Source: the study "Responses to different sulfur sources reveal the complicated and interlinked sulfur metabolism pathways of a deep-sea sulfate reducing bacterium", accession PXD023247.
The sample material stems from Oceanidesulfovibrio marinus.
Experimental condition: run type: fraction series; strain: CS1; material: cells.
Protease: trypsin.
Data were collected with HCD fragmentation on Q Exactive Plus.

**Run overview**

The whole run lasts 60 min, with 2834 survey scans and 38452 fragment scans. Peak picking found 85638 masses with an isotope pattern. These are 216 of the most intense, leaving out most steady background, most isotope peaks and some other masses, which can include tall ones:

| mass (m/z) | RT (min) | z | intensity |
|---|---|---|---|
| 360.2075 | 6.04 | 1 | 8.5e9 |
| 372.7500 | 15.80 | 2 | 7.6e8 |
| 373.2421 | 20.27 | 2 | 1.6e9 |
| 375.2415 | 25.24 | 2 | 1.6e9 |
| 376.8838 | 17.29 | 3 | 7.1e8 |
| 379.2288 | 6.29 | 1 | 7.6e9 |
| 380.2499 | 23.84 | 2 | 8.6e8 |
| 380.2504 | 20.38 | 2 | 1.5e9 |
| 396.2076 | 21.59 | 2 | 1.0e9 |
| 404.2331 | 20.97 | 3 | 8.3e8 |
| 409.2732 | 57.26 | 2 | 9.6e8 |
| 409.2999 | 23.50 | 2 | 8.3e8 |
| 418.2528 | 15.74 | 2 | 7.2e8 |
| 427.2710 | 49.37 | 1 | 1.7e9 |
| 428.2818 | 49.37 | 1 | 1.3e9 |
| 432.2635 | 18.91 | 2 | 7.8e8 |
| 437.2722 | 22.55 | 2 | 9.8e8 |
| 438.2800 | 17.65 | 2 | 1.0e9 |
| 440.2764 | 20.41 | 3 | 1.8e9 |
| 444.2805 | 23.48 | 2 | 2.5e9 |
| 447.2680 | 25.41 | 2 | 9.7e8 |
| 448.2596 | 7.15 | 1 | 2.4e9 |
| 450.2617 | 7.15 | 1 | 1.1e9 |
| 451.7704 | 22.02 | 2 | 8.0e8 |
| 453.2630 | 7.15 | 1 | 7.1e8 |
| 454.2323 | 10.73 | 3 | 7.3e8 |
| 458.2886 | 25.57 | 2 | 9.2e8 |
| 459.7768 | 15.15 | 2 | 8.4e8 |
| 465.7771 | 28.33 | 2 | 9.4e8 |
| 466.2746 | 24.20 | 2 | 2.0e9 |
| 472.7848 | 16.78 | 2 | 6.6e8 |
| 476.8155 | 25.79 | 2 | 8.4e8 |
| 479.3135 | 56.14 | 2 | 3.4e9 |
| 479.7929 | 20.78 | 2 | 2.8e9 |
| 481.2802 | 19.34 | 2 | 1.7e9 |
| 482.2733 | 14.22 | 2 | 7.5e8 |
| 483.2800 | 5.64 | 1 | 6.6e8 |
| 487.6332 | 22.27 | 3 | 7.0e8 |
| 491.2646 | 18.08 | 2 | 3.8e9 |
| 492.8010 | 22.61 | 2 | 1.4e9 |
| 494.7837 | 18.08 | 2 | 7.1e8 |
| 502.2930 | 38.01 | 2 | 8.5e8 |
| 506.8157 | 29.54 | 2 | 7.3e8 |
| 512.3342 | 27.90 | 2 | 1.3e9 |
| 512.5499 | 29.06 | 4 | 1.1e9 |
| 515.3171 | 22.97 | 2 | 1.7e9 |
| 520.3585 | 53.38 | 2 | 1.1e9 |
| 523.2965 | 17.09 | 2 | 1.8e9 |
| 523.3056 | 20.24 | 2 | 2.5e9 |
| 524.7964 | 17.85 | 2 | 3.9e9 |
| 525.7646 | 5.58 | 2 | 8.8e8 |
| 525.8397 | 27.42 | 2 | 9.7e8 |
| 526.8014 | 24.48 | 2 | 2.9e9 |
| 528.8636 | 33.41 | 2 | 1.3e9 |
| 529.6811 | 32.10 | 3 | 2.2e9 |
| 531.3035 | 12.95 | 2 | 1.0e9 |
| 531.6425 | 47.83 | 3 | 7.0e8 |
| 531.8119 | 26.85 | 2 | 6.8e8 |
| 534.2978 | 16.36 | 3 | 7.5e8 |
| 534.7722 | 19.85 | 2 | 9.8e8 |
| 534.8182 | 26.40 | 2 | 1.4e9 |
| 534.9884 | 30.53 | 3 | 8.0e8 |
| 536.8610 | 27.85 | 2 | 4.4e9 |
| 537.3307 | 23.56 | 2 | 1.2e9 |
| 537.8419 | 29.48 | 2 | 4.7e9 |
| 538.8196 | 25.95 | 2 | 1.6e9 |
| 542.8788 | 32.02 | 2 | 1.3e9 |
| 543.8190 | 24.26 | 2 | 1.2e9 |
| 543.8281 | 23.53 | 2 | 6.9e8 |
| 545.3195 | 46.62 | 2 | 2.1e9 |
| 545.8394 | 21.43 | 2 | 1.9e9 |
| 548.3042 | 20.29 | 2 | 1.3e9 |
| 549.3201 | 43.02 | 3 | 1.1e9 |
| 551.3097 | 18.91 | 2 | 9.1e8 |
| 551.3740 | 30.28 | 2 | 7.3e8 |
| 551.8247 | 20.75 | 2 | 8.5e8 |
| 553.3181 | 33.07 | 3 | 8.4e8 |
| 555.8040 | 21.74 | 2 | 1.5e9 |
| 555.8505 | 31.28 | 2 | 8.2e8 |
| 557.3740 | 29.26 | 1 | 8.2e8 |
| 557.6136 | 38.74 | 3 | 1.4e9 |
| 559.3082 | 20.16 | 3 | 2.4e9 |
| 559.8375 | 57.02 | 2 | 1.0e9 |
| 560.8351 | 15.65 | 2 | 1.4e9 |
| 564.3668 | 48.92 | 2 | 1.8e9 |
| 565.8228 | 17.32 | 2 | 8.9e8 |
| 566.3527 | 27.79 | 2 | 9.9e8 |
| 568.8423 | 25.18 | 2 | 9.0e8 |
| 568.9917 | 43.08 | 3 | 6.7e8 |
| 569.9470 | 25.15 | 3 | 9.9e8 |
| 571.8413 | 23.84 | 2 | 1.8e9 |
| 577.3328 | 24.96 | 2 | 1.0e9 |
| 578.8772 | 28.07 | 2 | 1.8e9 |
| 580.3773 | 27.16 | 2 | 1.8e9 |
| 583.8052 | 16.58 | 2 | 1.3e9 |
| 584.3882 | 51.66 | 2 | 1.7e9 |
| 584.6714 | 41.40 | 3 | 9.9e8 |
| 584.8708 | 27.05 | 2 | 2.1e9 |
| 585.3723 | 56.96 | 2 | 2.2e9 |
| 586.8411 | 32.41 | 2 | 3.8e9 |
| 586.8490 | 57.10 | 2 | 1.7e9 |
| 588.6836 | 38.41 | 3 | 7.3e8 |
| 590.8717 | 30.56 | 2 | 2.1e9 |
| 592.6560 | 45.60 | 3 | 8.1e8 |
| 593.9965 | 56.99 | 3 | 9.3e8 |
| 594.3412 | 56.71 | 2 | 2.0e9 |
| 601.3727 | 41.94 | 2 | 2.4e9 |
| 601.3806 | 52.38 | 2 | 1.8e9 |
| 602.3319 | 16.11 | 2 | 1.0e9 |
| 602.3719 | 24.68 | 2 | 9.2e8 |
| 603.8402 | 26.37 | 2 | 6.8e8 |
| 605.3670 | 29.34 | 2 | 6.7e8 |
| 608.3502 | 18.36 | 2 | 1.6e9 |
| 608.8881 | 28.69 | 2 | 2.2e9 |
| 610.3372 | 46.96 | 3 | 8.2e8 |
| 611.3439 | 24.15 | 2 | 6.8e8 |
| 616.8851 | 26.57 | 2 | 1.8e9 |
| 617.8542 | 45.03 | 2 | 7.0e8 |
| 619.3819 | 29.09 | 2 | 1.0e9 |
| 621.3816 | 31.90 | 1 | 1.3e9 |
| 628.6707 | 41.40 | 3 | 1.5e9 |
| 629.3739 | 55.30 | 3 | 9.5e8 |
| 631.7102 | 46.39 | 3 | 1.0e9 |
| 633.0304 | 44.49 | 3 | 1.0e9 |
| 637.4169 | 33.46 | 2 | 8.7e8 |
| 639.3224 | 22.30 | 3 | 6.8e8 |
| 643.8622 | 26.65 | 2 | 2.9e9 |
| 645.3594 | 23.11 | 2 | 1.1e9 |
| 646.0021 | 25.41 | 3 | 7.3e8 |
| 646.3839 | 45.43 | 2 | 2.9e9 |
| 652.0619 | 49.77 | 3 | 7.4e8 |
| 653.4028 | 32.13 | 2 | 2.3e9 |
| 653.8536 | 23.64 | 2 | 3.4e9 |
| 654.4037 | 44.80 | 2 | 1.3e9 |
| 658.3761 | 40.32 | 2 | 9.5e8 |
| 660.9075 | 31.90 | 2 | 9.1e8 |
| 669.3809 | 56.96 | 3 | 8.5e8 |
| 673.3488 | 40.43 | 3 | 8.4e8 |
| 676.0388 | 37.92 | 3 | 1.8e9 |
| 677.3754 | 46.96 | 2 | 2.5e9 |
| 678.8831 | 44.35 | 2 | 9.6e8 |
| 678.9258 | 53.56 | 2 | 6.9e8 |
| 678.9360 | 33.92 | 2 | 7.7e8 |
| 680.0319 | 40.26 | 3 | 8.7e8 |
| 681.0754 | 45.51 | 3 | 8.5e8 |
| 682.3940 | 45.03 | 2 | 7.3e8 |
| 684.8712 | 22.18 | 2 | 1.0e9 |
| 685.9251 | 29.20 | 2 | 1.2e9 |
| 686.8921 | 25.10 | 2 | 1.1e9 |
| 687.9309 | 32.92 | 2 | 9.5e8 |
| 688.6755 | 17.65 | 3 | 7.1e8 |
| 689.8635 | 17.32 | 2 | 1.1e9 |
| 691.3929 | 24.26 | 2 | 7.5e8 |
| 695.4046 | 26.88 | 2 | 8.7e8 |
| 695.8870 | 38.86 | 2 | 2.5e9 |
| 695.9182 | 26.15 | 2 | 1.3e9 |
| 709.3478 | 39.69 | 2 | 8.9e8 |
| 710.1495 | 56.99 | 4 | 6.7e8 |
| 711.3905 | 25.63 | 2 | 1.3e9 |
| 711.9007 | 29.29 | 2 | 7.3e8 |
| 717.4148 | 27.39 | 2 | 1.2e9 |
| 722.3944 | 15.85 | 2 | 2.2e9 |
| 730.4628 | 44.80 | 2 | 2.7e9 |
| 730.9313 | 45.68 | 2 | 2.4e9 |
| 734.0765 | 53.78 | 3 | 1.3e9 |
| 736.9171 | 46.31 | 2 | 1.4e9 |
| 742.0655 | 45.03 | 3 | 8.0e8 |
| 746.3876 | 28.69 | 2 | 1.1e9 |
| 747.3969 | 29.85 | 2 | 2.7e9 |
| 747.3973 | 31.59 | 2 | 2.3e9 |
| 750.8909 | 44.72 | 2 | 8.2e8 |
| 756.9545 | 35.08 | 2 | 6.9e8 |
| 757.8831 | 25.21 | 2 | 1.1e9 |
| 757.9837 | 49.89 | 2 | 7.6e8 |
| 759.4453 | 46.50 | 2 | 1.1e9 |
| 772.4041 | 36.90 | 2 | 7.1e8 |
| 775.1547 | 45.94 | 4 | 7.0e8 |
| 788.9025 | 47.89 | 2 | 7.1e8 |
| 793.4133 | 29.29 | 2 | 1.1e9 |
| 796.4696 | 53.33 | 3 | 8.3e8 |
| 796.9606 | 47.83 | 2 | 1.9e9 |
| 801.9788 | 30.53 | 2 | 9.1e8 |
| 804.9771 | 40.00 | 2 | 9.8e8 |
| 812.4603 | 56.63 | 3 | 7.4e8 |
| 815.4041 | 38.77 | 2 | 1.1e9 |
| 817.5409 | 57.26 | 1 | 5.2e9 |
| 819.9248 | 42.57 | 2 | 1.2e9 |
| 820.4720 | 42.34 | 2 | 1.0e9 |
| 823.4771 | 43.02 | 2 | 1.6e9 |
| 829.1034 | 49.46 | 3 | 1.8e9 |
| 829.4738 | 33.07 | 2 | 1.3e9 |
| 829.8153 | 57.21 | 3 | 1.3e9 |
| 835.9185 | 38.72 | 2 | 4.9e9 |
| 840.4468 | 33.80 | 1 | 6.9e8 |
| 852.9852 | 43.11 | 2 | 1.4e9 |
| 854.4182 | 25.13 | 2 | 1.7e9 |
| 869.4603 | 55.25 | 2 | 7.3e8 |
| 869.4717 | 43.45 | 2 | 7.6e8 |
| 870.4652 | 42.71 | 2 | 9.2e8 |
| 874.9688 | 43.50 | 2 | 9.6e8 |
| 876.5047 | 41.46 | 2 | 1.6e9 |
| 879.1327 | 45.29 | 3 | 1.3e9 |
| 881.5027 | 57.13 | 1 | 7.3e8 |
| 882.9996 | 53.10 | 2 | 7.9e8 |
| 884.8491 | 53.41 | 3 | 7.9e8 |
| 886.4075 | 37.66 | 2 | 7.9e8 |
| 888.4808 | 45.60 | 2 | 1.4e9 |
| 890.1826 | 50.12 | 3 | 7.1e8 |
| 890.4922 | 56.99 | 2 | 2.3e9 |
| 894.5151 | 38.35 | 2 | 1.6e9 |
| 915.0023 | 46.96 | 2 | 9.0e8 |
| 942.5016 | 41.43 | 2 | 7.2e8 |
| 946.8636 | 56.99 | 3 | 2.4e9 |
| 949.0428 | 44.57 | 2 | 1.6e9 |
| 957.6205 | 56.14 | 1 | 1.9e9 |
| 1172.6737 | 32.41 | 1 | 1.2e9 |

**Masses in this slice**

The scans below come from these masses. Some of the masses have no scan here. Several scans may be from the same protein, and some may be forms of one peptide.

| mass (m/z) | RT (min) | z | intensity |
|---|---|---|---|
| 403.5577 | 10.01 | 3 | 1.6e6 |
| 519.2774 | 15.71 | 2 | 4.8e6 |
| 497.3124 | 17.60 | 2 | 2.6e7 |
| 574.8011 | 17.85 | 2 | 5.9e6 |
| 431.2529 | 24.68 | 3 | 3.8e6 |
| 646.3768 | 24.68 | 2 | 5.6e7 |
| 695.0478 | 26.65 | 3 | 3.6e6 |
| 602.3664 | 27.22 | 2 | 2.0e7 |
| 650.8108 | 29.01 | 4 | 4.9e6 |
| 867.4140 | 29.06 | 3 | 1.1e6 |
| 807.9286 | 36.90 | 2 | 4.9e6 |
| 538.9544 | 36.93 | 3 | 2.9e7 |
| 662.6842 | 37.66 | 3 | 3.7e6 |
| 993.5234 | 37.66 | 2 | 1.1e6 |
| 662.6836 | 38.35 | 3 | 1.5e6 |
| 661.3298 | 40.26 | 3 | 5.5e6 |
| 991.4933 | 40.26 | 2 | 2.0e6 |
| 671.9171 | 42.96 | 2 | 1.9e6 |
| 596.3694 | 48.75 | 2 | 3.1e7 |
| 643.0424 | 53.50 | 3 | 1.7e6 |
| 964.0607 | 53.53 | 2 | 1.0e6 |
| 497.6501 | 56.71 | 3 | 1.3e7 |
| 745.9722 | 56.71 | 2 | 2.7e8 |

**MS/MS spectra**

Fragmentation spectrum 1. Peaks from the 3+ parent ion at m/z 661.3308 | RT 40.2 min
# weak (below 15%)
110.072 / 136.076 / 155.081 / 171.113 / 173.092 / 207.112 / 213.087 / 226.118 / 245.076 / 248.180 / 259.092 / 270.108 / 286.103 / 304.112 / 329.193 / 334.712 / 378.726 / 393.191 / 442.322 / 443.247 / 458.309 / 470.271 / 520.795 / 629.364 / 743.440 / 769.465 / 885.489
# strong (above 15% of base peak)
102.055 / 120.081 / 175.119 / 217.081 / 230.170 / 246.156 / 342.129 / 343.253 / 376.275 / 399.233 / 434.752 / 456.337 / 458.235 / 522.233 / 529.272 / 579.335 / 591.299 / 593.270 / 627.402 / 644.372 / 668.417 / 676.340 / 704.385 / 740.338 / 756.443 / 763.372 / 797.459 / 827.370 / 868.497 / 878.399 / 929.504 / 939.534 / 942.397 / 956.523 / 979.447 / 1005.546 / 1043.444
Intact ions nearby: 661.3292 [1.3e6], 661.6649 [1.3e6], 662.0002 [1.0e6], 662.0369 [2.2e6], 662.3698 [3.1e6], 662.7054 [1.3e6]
Ranked matches:
1) [TMT6plex]-LLPDEAATDSFAEM[Oxidation]AR: 99%
From: 4-alpha-glucanotransferase (malQ, A0A6P1ZKN4)
Annotated peaks: 175.12: y1 +R, 246.16: y2 +A, 393.19: y3 +M[Oxidation], 522.23: y4 +E, 593.27: y5 +A, 740.34: y6 +F, 827.37: y7 +S, 942.40: y8 +D, 1043.44: y9 +T, 343.25: b1 +[TMT6plex]-L, 456.34: b2 +L, 668.42: b4 +PD, 797.46: b5 +E, 868.50: b6 +A, 939.53: b7 +A, 329.19: y3-CH4SO, 458.24: y4-CH4SO, 529.27: y5-CH4SO, 676.34: y6-CH4SO, 763.37: y7-CH4SO, 878.40: y8-CH4SO, 979.45: y9-CH4SO, 769.47: a5, 155.08: int AT-H2O, 173.09: int AT, 213.09: int PD, 217.08: int TD, 245.08: int DE, 286.10: int TDS-H2O, 304.11: int TDS, 342.13: int PDE, 102.06: imm E, 120.08: imm F, 230.17: intact tag

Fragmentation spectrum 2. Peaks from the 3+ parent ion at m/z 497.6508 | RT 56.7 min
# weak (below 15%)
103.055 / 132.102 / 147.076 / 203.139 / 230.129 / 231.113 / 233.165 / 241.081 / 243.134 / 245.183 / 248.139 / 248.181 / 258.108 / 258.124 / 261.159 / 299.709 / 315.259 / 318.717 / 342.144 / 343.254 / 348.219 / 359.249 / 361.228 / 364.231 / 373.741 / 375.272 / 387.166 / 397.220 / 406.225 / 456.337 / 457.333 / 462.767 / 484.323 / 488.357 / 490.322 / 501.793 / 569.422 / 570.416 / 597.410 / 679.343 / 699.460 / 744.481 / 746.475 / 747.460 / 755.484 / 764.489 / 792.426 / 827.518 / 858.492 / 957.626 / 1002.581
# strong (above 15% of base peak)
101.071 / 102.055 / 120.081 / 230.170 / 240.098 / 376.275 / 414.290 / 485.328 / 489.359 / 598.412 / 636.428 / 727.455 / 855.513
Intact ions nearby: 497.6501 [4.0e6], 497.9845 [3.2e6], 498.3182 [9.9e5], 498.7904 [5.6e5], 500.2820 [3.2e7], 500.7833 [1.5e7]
Ranked matches:
1) [TMT6plex]-IAALEQFLK[TMT6plex]: 99%
From: Ancillary SecYEG translocon subunit (DQK91_13370, A0A6P1ZG37)
Annotated peaks: 376.28: y1 +K[TMT6plex], 489.36: y2 +L, 245.18: y2^2+, 636.43: y3 +F, 318.72: y3^2+, 764.49: y4 +Q, 343.25: b1 +[TMT6plex]-I, 414.29: b2 +A, 485.33: b3 +A, 598.41: b4 +L, 727.46: b5 +E, 855.51: b6 +Q, 1002.58: b7 +F, 359.25: y1-NH3, 746.48: y4-H2O, 747.46: y4-NH3, 315.26: a1, 457.33: a3, 570.42: a4, 699.46: a5, 827.52: a6, 233.17: int FL-CO, 240.10: int EQ-H2O, 243.13: int LE, 258.11: int EQ, 261.16: int FL, 101.07: imm Q, 102.06: imm E, 120.08: imm F, 230.17: intact tag

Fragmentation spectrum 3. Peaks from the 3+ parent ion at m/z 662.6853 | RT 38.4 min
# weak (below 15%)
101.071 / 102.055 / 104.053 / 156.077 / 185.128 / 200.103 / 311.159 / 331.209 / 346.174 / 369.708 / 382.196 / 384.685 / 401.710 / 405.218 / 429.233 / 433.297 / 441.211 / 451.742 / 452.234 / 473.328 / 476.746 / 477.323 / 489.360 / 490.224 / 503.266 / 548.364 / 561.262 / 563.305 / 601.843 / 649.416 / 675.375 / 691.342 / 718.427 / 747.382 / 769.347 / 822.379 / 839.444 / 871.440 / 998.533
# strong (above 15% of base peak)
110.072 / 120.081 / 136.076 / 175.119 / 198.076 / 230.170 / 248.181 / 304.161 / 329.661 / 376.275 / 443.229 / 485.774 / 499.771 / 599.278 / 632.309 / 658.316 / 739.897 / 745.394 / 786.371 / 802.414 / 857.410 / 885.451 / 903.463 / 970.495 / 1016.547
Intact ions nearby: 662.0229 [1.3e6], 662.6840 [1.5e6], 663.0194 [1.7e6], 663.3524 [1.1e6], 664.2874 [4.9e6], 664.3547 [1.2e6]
Ranked matches:
1) [TMT6plex]-ASN[Deamidated]ELGTILAQPAGEER: 95%
From: Ancillary SecYEG translocon subunit (DQK91_13370, A0A6P1ZG37)
Annotated peaks: 175.12: y1 +R, 304.16: y2 +E, 490.22: y4 +GE, 561.26: y5 +A, 658.32: y6 +P, 329.66: y6^2+, 786.37: y7 +Q, 857.41: y8 +A, 970.50: y9 +L, 503.27: b3 +[TMT6plex]-ASN[Deamidated], 632.31: b4 +E, 745.39: b5 +L, 802.41: b6 +G, 903.46: b7 +T, 1016.55: b8 +I, 769.35: y7-NH3, 384.69: y7-H2O^2+, 476.75: y9-H2O^2+, 885.45: b7-H2O, 998.53: b8-H2O, 185.13: int LA, 200.10: int AQ, 101.07: imm Q, 102.06: imm E, 230.17: intact tag

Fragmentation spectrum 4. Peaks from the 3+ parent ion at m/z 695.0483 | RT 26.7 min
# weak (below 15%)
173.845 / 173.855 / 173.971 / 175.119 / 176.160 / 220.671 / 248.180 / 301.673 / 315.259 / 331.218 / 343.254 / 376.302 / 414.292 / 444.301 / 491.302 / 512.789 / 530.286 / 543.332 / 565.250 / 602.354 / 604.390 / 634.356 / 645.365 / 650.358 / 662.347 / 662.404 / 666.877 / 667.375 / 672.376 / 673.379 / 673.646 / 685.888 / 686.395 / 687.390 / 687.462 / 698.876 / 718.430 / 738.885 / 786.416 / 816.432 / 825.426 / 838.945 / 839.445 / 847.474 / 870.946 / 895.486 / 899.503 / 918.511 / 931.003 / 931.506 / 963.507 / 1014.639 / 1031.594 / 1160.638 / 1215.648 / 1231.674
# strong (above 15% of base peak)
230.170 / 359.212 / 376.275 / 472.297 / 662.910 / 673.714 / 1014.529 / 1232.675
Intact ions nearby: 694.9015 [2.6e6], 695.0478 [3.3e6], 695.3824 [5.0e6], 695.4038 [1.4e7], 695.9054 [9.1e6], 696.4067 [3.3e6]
Ranked matches:
1) [TMT6plex]-IAASDESRPQM[Oxidation]YLK[TMT6plex]: 90%
From: Ancillary SecYEG translocon subunit (DQK91_13370, A0A6P1ZG37)
Annotated peaks: 376.28: y1 +K[TMT6plex], 512.79: y6^2+, 634.36: y8^2+ +SR, 698.88: y9^2+ +E, 870.95: y13^2+, 343.25: b1 +[TMT6plex]-I, 414.29: b2 +A, 687.39: b5 +ASD, 816.43: b6 +E, 530.29: b8^2+ +SR, 602.35: y8-CH4SO^2+, 666.88: y9-CH4SO^2+, 838.95: y13-CH4SO^2+, 315.26: a1, 673.71: precursor-CH4SO^3+, 230.17: intact tag, 667.38: y9-CH4SO^2+ M+1, 839.45: y13-CH4SO^2+ M+1
Probably co-isolated: [TMT6plex]-ELAENIDK[TMT6plex], 2+, precursor 695.40. Ions: 472.30: b2, 491.30: y2, 543.33: b3, 604.39: y3, 672.38: b4, 718.43: y4, 786.42: b5, 847.47: y5, 899.50: b6, 918.51: y6, 1014.53: b7, 1031.59: y7

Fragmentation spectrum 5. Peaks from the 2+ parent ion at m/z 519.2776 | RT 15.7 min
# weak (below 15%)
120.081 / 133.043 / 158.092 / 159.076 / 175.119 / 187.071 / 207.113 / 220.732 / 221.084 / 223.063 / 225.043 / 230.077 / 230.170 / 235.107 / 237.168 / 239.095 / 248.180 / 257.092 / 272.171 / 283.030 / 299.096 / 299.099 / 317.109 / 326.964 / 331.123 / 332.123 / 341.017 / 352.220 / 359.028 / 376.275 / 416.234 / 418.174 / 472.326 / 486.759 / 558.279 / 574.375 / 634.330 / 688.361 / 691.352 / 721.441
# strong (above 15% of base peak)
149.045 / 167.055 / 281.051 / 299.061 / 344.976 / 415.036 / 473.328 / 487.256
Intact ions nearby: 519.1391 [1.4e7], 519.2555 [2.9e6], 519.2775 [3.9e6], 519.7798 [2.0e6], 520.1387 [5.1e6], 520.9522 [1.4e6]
Ranked matches:
1) GGDSFTPK[TMT6plex]: 85%
2) another sequence or form: 15%
From: diguanylate cyclase (DQK91_20835, A0A6P1ZAX4)
Annotated peaks: 376.28: y1 +K[TMT6plex], 473.33: y2 +P, 574.38: y3 +T, 721.44: y4 +F, 230.08: b3 +GGD, 317.11: b4 +S, 352.22: y4-H2O^2+, 299.10: b4-H2O, 120.08: imm F, 230.17: intact tag

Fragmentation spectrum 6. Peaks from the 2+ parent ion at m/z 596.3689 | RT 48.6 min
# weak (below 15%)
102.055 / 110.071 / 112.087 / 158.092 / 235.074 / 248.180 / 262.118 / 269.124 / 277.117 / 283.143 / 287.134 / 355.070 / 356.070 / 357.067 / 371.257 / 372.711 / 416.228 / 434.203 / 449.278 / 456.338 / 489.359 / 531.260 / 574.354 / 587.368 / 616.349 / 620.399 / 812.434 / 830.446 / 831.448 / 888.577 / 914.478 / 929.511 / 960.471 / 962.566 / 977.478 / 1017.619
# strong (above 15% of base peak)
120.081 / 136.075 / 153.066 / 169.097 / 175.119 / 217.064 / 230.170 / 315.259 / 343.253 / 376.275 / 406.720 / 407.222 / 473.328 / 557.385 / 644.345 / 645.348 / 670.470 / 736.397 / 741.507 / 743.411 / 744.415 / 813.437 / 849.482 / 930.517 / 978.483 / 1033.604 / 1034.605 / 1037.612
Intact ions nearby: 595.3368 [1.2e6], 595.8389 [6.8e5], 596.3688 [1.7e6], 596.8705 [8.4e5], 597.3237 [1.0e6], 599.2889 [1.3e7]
Ranked matches:
1) [TMT6plex]-ILTIAFER: 99%
From: 4-alpha-glucanotransferase (malQ, A0A6P1ZKN4)
Annotated peaks: 175.12: y1 +R, 736.40: y6, 849.48: y7 +L, 343.25: b1 +[TMT6plex]-I, 456.34: b2 +L, 557.39: b3 +T, 670.47: b4 +I, 741.51: b5 +A, 888.58: b6 +F, 1017.62: b7 +E, 158.09: y1-NH3, 287.13: y2-NH3, 434.20: y3-NH3, 315.26: a1, 587.37: precursor-H2O^2+, 102.06: imm E, 112.09: imm R-NH3, 120.08: imm F, 230.17: intact tag

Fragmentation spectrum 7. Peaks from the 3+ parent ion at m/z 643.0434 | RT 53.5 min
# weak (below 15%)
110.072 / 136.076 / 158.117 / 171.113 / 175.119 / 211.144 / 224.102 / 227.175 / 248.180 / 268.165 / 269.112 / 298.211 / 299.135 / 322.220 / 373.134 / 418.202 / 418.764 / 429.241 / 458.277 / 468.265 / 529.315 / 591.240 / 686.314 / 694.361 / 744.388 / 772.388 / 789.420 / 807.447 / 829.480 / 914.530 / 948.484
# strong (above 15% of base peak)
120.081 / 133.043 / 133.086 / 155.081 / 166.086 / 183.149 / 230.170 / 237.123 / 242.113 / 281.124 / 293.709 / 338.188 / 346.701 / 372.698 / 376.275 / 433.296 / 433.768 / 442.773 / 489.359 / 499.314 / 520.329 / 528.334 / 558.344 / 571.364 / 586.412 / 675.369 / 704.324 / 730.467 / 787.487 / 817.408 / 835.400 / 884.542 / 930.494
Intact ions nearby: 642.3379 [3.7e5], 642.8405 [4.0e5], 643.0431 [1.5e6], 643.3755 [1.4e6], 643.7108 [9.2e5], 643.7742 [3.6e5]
Ranked matches:
1) IGGEEFAIILPGSGPLK[TMT6plex]: 99%
From: diguanylate cyclase (DQK91_20835, A0A6P1ZAX4)
Annotated peaks: 376.28: y1 +K[TMT6plex], 489.36: y2 +L, 586.41: y3 +P, 293.71: y3^2+, 322.22: y4^2+ +G, 730.47: y5 +S, 787.49: y6 +G, 884.54: y7 +P, 442.77: y7^2+, 499.31: y8^2+ +L, 171.11: b2 +IG, 704.32: b7, 817.41: b8 +I, 930.49: b9 +I, 433.77: y7-H2O^2+, 686.31: b7-H2O, 155.08: int PG, 183.15: int LP-CO, 211.14: int LP, 224.10: int PGS-H2O, 227.18: int II, 242.11: int PGS, 268.17: int LPG, 298.21: int AII, 299.14: int PGSG, 373.13: int GGEE, 120.08: imm F, 230.17: intact tag

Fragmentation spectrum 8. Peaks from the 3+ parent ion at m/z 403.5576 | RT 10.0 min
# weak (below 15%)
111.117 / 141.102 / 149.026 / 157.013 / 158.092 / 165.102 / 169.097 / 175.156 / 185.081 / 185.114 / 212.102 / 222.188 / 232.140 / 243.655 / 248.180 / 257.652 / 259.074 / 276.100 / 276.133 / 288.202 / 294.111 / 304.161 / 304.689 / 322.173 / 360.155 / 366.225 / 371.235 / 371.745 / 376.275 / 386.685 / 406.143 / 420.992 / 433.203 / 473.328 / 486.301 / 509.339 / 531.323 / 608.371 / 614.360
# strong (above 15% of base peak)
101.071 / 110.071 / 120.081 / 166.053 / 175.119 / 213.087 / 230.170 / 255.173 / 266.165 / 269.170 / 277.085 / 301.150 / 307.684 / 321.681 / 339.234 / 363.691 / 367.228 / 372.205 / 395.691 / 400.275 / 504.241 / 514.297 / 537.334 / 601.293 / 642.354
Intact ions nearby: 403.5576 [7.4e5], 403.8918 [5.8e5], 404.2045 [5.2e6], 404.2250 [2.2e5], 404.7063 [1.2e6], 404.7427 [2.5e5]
Ranked matches:
1) [TMT6plex]-LGHAPAEER: 99%
From: 4-alpha-glucanotransferase (malQ, A0A6P1ZKN4)
Annotated peaks: 175.12: y1 +R, 304.16: y2 +E, 433.20: y3 +E, 504.24: y4 +A, 601.29: y5 +P, 301.15: y5^2+, 400.28: b2 +[TMT6plex]-LG, 537.33: b3 +H, 269.17: b3^2+, 608.37: b4 +A, 304.69: b4^2+, 158.09: y1-NH3, 509.34: a3, 110.07: imm H, 230.17: intact tag

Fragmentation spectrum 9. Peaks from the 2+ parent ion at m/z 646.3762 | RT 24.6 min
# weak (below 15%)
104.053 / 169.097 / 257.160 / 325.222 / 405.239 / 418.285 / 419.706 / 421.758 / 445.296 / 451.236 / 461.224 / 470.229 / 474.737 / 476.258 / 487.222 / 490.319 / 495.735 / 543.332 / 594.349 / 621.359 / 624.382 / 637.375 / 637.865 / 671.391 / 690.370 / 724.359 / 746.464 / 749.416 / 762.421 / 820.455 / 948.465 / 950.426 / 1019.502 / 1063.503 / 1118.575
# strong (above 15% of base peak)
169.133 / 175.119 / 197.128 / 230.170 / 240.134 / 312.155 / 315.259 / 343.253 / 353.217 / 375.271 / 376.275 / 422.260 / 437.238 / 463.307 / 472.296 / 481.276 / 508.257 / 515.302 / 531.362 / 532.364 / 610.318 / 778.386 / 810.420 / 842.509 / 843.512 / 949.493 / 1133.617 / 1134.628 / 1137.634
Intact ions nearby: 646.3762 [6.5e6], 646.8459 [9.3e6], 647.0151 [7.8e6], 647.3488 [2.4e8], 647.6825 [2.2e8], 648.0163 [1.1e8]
Ranked matches:
1) [TMT6plex]-LEAQMNK[TMT6plex]: 99%
From: Ancillary SecYEG translocon subunit (DQK91_13370, A0A6P1ZG37)
Annotated peaks: 376.28: y1 +K[TMT6plex], 490.32: y2 +N, 621.36: y3 +M, 749.42: y4 +Q, 820.46: y5 +A, 949.49: y6 +E, 343.25: b1 +[TMT6plex]-L, 472.30: b2 +E, 543.33: b3 +A, 671.39: b4 +Q, 315.26: a1, 637.38: precursor-H2O^2+, 637.87: precursor-NH3^2+, 104.05: imm M, 230.17: intact tag

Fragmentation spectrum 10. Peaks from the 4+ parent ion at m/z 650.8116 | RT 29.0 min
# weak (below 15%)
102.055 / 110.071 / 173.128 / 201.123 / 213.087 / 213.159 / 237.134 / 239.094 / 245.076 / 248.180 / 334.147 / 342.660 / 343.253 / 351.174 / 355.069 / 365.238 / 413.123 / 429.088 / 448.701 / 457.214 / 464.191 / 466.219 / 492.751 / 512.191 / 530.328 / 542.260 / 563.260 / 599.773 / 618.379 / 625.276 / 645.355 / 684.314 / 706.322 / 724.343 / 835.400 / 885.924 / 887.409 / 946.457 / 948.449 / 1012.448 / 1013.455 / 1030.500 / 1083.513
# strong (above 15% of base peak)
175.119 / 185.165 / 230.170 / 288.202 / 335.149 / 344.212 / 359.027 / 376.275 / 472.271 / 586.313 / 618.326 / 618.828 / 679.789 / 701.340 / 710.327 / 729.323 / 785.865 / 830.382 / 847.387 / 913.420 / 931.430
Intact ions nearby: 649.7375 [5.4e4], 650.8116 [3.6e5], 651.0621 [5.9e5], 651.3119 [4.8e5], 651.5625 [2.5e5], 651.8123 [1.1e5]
Ranked matches:
1) [TMT6plex]-NQNDETVLVC[Carbamidomethyl]DHVHFVEC[Carbamidomethyl]R: 99%
From: Dehydratase (DQK91_08020, A0A6P1ZIX0)
Annotated peaks: 175.12: y1 +R, 335.15: y2 +C[Carbamidomethyl], 464.19: y3 +E, 563.26: y4 +V, 710.33: y5 +F, 847.39: y6 +H, 946.46: y7 +V, 1083.51: y8 +H, 542.26: y8^2+, 599.77: y9^2+ +D, 679.79: y10^2+ +C[Carbamidomethyl], 729.32: y11^2+ +V, 785.87: y12^2+ +L, 835.40: y13^2+ +V, 885.92: y14^2+ +T, 344.21: b1 +[TMT6plex]-N, 472.27: b2 +Q, 586.31: b3 +N, 701.34: b4 +D, 830.38: b5 +E, 931.43: b6 +T, 1030.50: b7 +V, 684.31: b4-NH3, 913.42: b6-H2O, 173.13: int TV-CO, 185.17: int VL-CO, 201.12: int TV, 213.16: int VL, 237.13: int HV, 245.08: int DE, 413.12: int C[Carbamidomethyl]DH, 512.19: int VC[Carbamidomethyl]DH, 102.06: imm E, 110.07: imm H, 230.17: intact tag

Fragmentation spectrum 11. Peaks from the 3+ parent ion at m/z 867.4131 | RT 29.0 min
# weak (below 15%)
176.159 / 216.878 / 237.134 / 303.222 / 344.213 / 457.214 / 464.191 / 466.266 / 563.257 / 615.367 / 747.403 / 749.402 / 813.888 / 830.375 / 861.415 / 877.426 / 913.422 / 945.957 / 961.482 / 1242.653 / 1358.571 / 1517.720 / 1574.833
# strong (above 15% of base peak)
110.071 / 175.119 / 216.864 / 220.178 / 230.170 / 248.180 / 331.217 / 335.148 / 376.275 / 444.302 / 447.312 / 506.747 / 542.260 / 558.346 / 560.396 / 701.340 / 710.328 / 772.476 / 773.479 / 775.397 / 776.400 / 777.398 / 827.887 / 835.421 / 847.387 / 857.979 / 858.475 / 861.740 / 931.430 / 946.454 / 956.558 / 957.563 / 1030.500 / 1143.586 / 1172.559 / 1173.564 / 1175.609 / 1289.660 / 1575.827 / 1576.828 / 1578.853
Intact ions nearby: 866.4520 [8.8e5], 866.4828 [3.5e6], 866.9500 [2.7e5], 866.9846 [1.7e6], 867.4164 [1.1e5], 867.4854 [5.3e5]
The same neutral mass as scan 10, in a different charge state and at about the same time. The peaks in common include scan 10's y1, y2, y3, y4, y5, y6, y7 and y8^2+.
Ranked matches:
1) [TMT6plex]-NQNDETVLVC[Carbamidomethyl]DHVHFVEC[Carbamidomethyl]R: 99%
From: Dehydratase (DQK91_08020, A0A6P1ZIX0)
Annotated peaks: 175.12: y1 +R, 335.15: y2 +C[Carbamidomethyl], 464.19: y3 +E, 563.26: y4 +V, 710.33: y5 +F, 847.39: y6 +H, 946.45: y7 +V, 542.26: y8^2+ +H, 1358.57: y10 +C[Carbamidomethyl]D, 344.21: b1 +[TMT6plex]-N, 701.34: b4 +QND, 830.38: b5 +E, 931.43: b6 +T, 1030.50: b7 +V, 1143.59: b8 +L, 1242.65: b9 +V, 1517.72: b11 +C[Carbamidomethyl]D, 827.89: b12^2+ +H, 877.43: b13^2+ +V, 945.96: b14^2+ +H, 913.42: b6-H2O, 861.74: precursor-NH3^3+, 110.07: imm H, 230.17: intact tag
Probably co-isolated: [TMT6plex]-TLNGC[Carbamidomethyl]PSPDIAK[TMT6plex], 2+, precursor 865.98. Ions: 376.28: y1, 444.30: b2, 447.31: y2, 558.35: b3, 560.40: y3, 615.37: b4, 772.48: y5, 775.40: b5, 956.56: y7

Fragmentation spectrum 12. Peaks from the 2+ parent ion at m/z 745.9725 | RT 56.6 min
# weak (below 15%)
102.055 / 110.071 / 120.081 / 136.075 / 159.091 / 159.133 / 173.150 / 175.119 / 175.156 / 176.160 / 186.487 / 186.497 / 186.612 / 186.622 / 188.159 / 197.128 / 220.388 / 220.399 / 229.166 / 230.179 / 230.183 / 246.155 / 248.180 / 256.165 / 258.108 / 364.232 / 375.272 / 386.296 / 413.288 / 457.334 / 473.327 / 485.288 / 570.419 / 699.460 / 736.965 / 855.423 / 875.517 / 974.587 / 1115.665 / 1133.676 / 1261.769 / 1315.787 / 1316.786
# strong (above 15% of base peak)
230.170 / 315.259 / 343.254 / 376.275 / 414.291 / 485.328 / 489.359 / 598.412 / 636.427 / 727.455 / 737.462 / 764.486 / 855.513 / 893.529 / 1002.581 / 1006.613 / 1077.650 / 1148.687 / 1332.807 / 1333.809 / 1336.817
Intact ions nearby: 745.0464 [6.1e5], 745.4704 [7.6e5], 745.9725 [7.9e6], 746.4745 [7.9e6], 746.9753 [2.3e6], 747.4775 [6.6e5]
The same neutral mass as scan 2, at another charge and at about the same time. Recurring here: that scan's b4, b5, b6, b7, y1, y2, y3 and y4.
Ranked matches:
1) [TMT6plex]-IAALEQFLK[TMT6plex]: 99%
From: Ancillary SecYEG translocon subunit (DQK91_13370, A0A6P1ZG37)
Annotated peaks: 376.28: y1 +K[TMT6plex], 489.36: y2 +L, 636.43: y3 +F, 764.49: y4 +Q, 893.53: y5 +E, 1006.61: y6 +L, 1077.65: y7 +A, 1148.69: y8 +A, 343.25: b1 +[TMT6plex]-I, 414.29: b2 +A, 485.33: b3 +A, 598.41: b4 +L, 727.46: b5 +E, 855.51: b6 +Q, 1002.58: b7 +F, 1115.67: b8 +L, 875.52: y5-H2O, 315.26: a1, 386.30: a2, 457.33: a3, 570.42: a4, 699.46: a5, 974.59: a7, 736.97: precursor-H2O^2+, 737.46: precursor-NH3^2+, 256.17: int AAL, 258.11: int EQ, 102.06: imm E, 120.08: imm F, 230.17: intact tag

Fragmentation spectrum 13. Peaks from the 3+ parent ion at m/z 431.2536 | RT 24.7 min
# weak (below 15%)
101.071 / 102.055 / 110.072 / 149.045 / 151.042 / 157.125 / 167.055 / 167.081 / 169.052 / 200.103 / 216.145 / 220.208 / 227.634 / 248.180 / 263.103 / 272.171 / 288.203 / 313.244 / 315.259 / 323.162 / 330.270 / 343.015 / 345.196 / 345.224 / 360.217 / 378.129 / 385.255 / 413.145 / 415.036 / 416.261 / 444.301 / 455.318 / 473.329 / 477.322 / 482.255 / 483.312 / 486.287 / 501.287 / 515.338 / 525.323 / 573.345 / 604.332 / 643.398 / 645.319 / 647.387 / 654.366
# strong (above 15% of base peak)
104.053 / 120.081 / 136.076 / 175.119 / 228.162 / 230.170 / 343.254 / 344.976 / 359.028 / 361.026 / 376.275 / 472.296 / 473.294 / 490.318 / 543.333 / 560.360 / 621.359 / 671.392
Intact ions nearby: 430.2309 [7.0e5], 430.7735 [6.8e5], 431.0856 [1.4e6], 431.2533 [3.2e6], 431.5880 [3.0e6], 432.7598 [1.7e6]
The same neutral mass as scan 9, at another charge and at about the same time. The peaks in common include scan 9's b1, b2, b3, b4, y1, y2 and y3.
Ranked matches:
1) [TMT6plex]-LEAQMNK[TMT6plex]: 99%
From: Ancillary SecYEG translocon subunit (DQK91_13370, A0A6P1ZG37)
Annotated peaks: 376.28: y1 +K[TMT6plex], 490.32: y2 +N, 621.36: y3 +M, 343.25: b1 +[TMT6plex]-L, 472.30: b2 +E, 543.33: b3 +A, 671.39: b4 +Q, 473.29: y2-NH3, 604.33: y3-NH3, 525.32: b3-H2O, 654.37: b4-NH3, 315.26: a1, 444.30: a2, 515.34: a3, 643.40: a4, 101.07: imm Q, 102.06: imm E, 104.05: imm M, 230.17: intact tag

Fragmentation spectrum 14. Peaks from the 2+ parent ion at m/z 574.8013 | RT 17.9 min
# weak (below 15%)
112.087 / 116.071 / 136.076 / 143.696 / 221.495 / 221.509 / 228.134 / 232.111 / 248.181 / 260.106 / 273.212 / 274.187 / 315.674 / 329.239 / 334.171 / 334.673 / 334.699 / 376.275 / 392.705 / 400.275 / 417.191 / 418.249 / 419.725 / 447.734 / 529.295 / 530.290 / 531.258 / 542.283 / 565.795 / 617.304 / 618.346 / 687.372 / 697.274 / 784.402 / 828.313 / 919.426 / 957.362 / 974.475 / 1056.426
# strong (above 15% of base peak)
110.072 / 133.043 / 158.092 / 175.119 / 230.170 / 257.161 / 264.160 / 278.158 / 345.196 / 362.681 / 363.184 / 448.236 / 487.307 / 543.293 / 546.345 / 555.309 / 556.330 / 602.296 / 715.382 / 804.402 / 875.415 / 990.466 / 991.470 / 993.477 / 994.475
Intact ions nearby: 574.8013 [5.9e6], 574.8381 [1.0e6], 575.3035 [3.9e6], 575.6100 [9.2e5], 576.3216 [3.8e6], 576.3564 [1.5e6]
Ranked matches:
1) [TMT6plex]-DGEALC[Carbamidomethyl]VR: 99%
From: CRISPR-associated endonuclease Cas1 (cas1c, A0ABX6NJ86)
Annotated peaks: 175.12: y1 +R, 274.19: y2 +V, 804.40: y7, 345.20: b1 +[TMT6plex]-D, 531.26: b3 +GE, 602.30: b4 +A, 715.38: b5 +L, 875.42: b6 +C[Carbamidomethyl], 974.48: b7 +V, 158.09: y1-NH3, 257.16: y2-NH3, 417.19: y3-NH3, 529.30: y4-H2O, 565.80: precursor-H2O^2+, 112.09: imm R-NH3, 133.04: imm C(cam), 230.17: intact tag

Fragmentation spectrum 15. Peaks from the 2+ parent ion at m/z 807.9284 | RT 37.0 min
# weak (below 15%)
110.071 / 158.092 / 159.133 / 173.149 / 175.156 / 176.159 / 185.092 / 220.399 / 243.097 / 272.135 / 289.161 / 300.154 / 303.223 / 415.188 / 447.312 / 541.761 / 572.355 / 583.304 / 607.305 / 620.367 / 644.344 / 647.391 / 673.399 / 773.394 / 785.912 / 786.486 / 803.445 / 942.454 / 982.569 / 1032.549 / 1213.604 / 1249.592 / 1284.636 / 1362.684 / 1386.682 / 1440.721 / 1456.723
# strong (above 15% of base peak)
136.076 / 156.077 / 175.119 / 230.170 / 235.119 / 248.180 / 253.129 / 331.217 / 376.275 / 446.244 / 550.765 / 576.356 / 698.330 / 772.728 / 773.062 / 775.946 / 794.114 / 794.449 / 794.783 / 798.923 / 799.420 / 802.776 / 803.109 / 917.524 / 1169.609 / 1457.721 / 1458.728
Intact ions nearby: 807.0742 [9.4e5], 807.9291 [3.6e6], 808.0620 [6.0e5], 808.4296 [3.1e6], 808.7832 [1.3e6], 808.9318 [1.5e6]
Ranked matches:
1) [TMT6plex]-TDHDMLTGLLNR: 99%
From: diguanylate cyclase (DQK91_20835, A0A6P1ZAX4)
Annotated peaks: 175.12: y1 +R, 289.16: y2 +N, 572.36: y5 +GLL, 673.40: y6 +T, 786.49: y7 +L, 917.52: y8 +M, 1032.55: y9 +D, 1169.61: y10 +H, 1284.64: y11 +D, 331.22: b1 +[TMT6plex]-T, 446.24: b2 +D, 583.30: b3 +H, 698.33: b4 +D, 942.45: b6 +ML, 550.77: b8^2+ +TG, 1213.60: b9 +L, 607.31: b9^2+, 1440.72: b11 +LN, 158.09: y1-NH3, 272.14: y2-NH3, 541.76: b8-H2O^2+, 303.22: a1, 798.92: precursor-H2O^2+, 799.42: precursor-NH3^2+, 110.07: imm H, 230.17: intact tag

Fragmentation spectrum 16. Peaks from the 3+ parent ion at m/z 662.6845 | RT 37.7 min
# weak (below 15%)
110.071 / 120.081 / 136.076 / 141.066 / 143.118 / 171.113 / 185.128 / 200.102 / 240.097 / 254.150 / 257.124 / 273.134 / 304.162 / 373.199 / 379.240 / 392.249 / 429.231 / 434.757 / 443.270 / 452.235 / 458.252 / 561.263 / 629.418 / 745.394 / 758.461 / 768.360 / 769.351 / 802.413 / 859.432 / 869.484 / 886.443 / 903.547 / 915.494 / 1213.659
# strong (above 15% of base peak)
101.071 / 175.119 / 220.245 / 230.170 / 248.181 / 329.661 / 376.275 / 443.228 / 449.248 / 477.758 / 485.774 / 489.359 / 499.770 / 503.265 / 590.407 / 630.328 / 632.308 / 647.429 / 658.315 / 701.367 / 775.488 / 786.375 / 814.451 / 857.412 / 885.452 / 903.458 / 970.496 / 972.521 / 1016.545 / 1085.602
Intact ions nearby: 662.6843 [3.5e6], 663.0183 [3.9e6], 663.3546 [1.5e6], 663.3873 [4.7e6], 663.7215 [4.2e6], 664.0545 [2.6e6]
The same precursor as scan 3. Shared peaks include that scan's y1, y2, y5, y6, y6^2+, y7, y8 and y9.
Ranked matches:
1) [TMT6plex]-ASN[Deamidated]ELGTILAQPAGEER: 98%
From: Ancillary SecYEG translocon subunit (DQK91_13370, A0A6P1ZG37)
Annotated peaks: 175.12: y1 +R, 304.16: y2 +E, 561.26: y5 +AGE, 658.32: y6 +P, 329.66: y6^2+, 786.38: y7 +Q, 857.41: y8 +A, 970.50: y9 +L, 503.27: b3 +[TMT6plex]-ASN[Deamidated], 632.31: b4 +E, 745.39: b5 +L, 802.41: b6 +G, 903.46: b7 +T, 1016.55: b8 +I, 768.36: y7-H2O, 769.35: y7-NH3, 885.45: b7-H2O, 886.44: b7-NH3, 101.07: imm Q, 230.17: intact tag

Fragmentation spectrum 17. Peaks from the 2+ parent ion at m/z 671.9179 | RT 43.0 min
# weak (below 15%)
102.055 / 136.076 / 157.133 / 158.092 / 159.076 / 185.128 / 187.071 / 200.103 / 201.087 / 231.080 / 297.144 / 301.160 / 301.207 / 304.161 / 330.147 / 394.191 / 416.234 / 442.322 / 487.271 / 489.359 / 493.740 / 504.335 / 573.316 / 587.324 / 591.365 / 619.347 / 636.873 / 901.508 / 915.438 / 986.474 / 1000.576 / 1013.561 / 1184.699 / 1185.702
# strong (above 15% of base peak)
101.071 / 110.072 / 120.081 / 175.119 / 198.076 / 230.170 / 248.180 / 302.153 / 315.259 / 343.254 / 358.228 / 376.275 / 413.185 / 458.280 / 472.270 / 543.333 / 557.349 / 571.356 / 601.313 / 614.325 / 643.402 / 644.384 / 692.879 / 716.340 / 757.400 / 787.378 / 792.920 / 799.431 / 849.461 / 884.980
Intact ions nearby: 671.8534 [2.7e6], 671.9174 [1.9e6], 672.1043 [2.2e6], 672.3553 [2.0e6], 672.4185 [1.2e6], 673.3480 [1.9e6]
Ranked matches:
1) [TMT6plex]-LVEATAAVLAR: 90%
From: TetR family transcriptional regulator (DQK91_13590, A0A6P1ZF84)
Annotated peaks: 175.12: y1 +R, 901.51: y9, 1000.58: y10 +V, 343.25: b1 +[TMT6plex]-L, 442.32: b2 +V, 158.09: y1-NH3, 315.26: a1, 102.06: imm E, 230.17: intact tag

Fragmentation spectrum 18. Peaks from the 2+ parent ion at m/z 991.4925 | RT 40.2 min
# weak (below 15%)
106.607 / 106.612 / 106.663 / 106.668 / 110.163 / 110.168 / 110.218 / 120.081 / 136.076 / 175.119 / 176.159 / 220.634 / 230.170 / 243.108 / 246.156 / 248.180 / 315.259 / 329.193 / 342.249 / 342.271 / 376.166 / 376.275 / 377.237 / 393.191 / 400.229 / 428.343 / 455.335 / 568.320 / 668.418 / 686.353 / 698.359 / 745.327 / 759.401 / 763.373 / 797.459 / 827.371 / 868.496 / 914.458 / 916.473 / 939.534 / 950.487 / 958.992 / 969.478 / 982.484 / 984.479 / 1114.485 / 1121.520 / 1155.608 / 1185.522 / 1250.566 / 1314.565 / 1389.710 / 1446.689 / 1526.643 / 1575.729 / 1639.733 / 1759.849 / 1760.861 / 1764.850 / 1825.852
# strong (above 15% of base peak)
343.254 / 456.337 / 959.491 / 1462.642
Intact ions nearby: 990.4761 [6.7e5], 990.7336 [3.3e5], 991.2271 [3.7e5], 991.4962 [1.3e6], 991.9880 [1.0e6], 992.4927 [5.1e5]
Same neutral mass as scan 1, in a different charge state and at about the same time. Shared peaks include scan 1's b4, b5, b6, b7, y1, y2, y3 and y7.
Ranked matches:
1) [TMT6plex]-LLPDEAATDSFAEM[Oxidation]AR: 99%
From: 4-alpha-glucanotransferase (malQ, A0A6P1ZKN4)
Annotated peaks: 175.12: y1 +R, 246.16: y2 +A, 393.19: y3 +M[Oxidation], 827.37: y7, 1114.49: y10 +ATD, 1185.52: y11 +A, 1314.57: y12 +E, 1526.64: y14 +PD, 1639.73: y15 +L, 343.25: b1 +[TMT6plex]-L, 456.34: b2 +L, 668.42: b4 +PD, 797.46: b5 +E, 868.50: b6 +A, 939.53: b7 +A, 1155.61: b9 +TD, 1389.71: b11 +SF, 329.19: y3-CH4SO, 376.17: y3-NH3, 763.37: y7-CH4SO, 1121.52: y11-CH4SO, 1250.57: y12-CH4SO, 1462.64: y14-CH4SO, 1575.73: y15-CH4SO, 315.26: a1, 428.34: a2, 959.49: precursor-CH4SO^2+, 982.48: precursor-H2O^2+, 120.08: imm F, 230.17: intact tag

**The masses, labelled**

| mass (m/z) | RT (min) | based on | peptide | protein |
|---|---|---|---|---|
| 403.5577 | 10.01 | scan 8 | [TMT6plex]-LGHAPAEER | malQ |
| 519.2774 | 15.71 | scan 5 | GGDSFTPK[TMT6plex] | diguanylate cyclase (A0A6P1ZAX4) |
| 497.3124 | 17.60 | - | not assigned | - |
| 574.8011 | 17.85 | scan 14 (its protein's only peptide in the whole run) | [TMT6plex]-DGEALC[Carbamidomethyl]VR | cas1c (rests on one peptide) |
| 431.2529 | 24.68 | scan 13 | [TMT6plex]-LEAQMNK[TMT6plex] | Ancillary SecYEG translocon subunit (A0A6P1ZG37) |
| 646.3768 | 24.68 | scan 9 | [TMT6plex]-LEAQMNK[TMT6plex] | Ancillary SecYEG translocon subunit (A0A6P1ZG37) |
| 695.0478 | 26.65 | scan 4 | [TMT6plex]-IAASDESRPQM[Oxidation]YLK[TMT6plex] | Ancillary SecYEG translocon subunit (A0A6P1ZG37) |
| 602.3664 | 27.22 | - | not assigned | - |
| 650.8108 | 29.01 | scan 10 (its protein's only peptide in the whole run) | [TMT6plex]-NQNDETVLVC[Carbamidomethyl]DHVHFVEC[Carbamidomethyl]R | Dehydratase (A0A6P1ZIX0) (rests on one peptide) |
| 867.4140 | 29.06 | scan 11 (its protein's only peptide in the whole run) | [TMT6plex]-NQNDETVLVC[Carbamidomethyl]DHVHFVEC[Carbamidomethyl]R | Dehydratase (A0A6P1ZIX0) (rests on one peptide) |
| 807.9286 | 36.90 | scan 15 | [TMT6plex]-TDHDMLTGLLNR | diguanylate cyclase (A0A6P1ZAX4) |
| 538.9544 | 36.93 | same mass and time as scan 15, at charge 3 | [TMT6plex]-TDHDMLTGLLNR | diguanylate cyclase (A0A6P1ZAX4) |
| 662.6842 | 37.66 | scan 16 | [TMT6plex]-ASN[Deamidated]ELGTILAQPAGEER | Ancillary SecYEG translocon subunit (A0A6P1ZG37) |
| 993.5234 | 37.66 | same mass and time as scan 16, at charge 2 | [TMT6plex]-ASN[Deamidated]ELGTILAQPAGEER | Ancillary SecYEG translocon subunit (A0A6P1ZG37) |
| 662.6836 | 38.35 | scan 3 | [TMT6plex]-ASN[Deamidated]ELGTILAQPAGEER | Ancillary SecYEG translocon subunit (A0A6P1ZG37) |
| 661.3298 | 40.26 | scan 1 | [TMT6plex]-LLPDEAATDSFAEM[Oxidation]AR | malQ |
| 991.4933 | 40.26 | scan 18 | [TMT6plex]-LLPDEAATDSFAEM[Oxidation]AR | malQ |
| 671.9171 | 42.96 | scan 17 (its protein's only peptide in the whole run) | [TMT6plex]-LVEATAAVLAR | TetR family transcriptional regulator (A0A6P1ZF84) (rests on one peptide) |
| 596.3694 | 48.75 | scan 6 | [TMT6plex]-ILTIAFER | malQ |
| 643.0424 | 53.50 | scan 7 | IGGEEFAIILPGSGPLK[TMT6plex] | diguanylate cyclase (A0A6P1ZAX4) |
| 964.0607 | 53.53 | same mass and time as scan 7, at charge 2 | IGGEEFAIILPGSGPLK[TMT6plex] | diguanylate cyclase (A0A6P1ZAX4) |
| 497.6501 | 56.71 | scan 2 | [TMT6plex]-IAALEQFLK[TMT6plex] | Ancillary SecYEG translocon subunit (A0A6P1ZG37) |
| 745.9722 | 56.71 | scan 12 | [TMT6plex]-IAALEQFLK[TMT6plex] | Ancillary SecYEG translocon subunit (A0A6P1ZG37) |

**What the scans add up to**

- Scans 1, 6, 8 and 18: 3 peptides of 4-alpha-glucanotransferase (malQ, A0A6P1ZKN4). These scans cover residues 112-119, 419-427 and 474-489 of its 498 residues.
- Scans 2, 3, 4, 9, 12, 13 and 16: 4 peptides of Ancillary SecYEG translocon subunit (DQK91_13370, A0A6P1ZG37). These scans cover residues 80-105, 211-224 and 230-236 of its 238 residues.
- Scans 5, 7 and 15: 3 peptides of diguanylate cyclase (DQK91_20835, A0A6P1ZAX4). These scans cover residues 123-134, 201-217 and 255-262 of its 310 residues.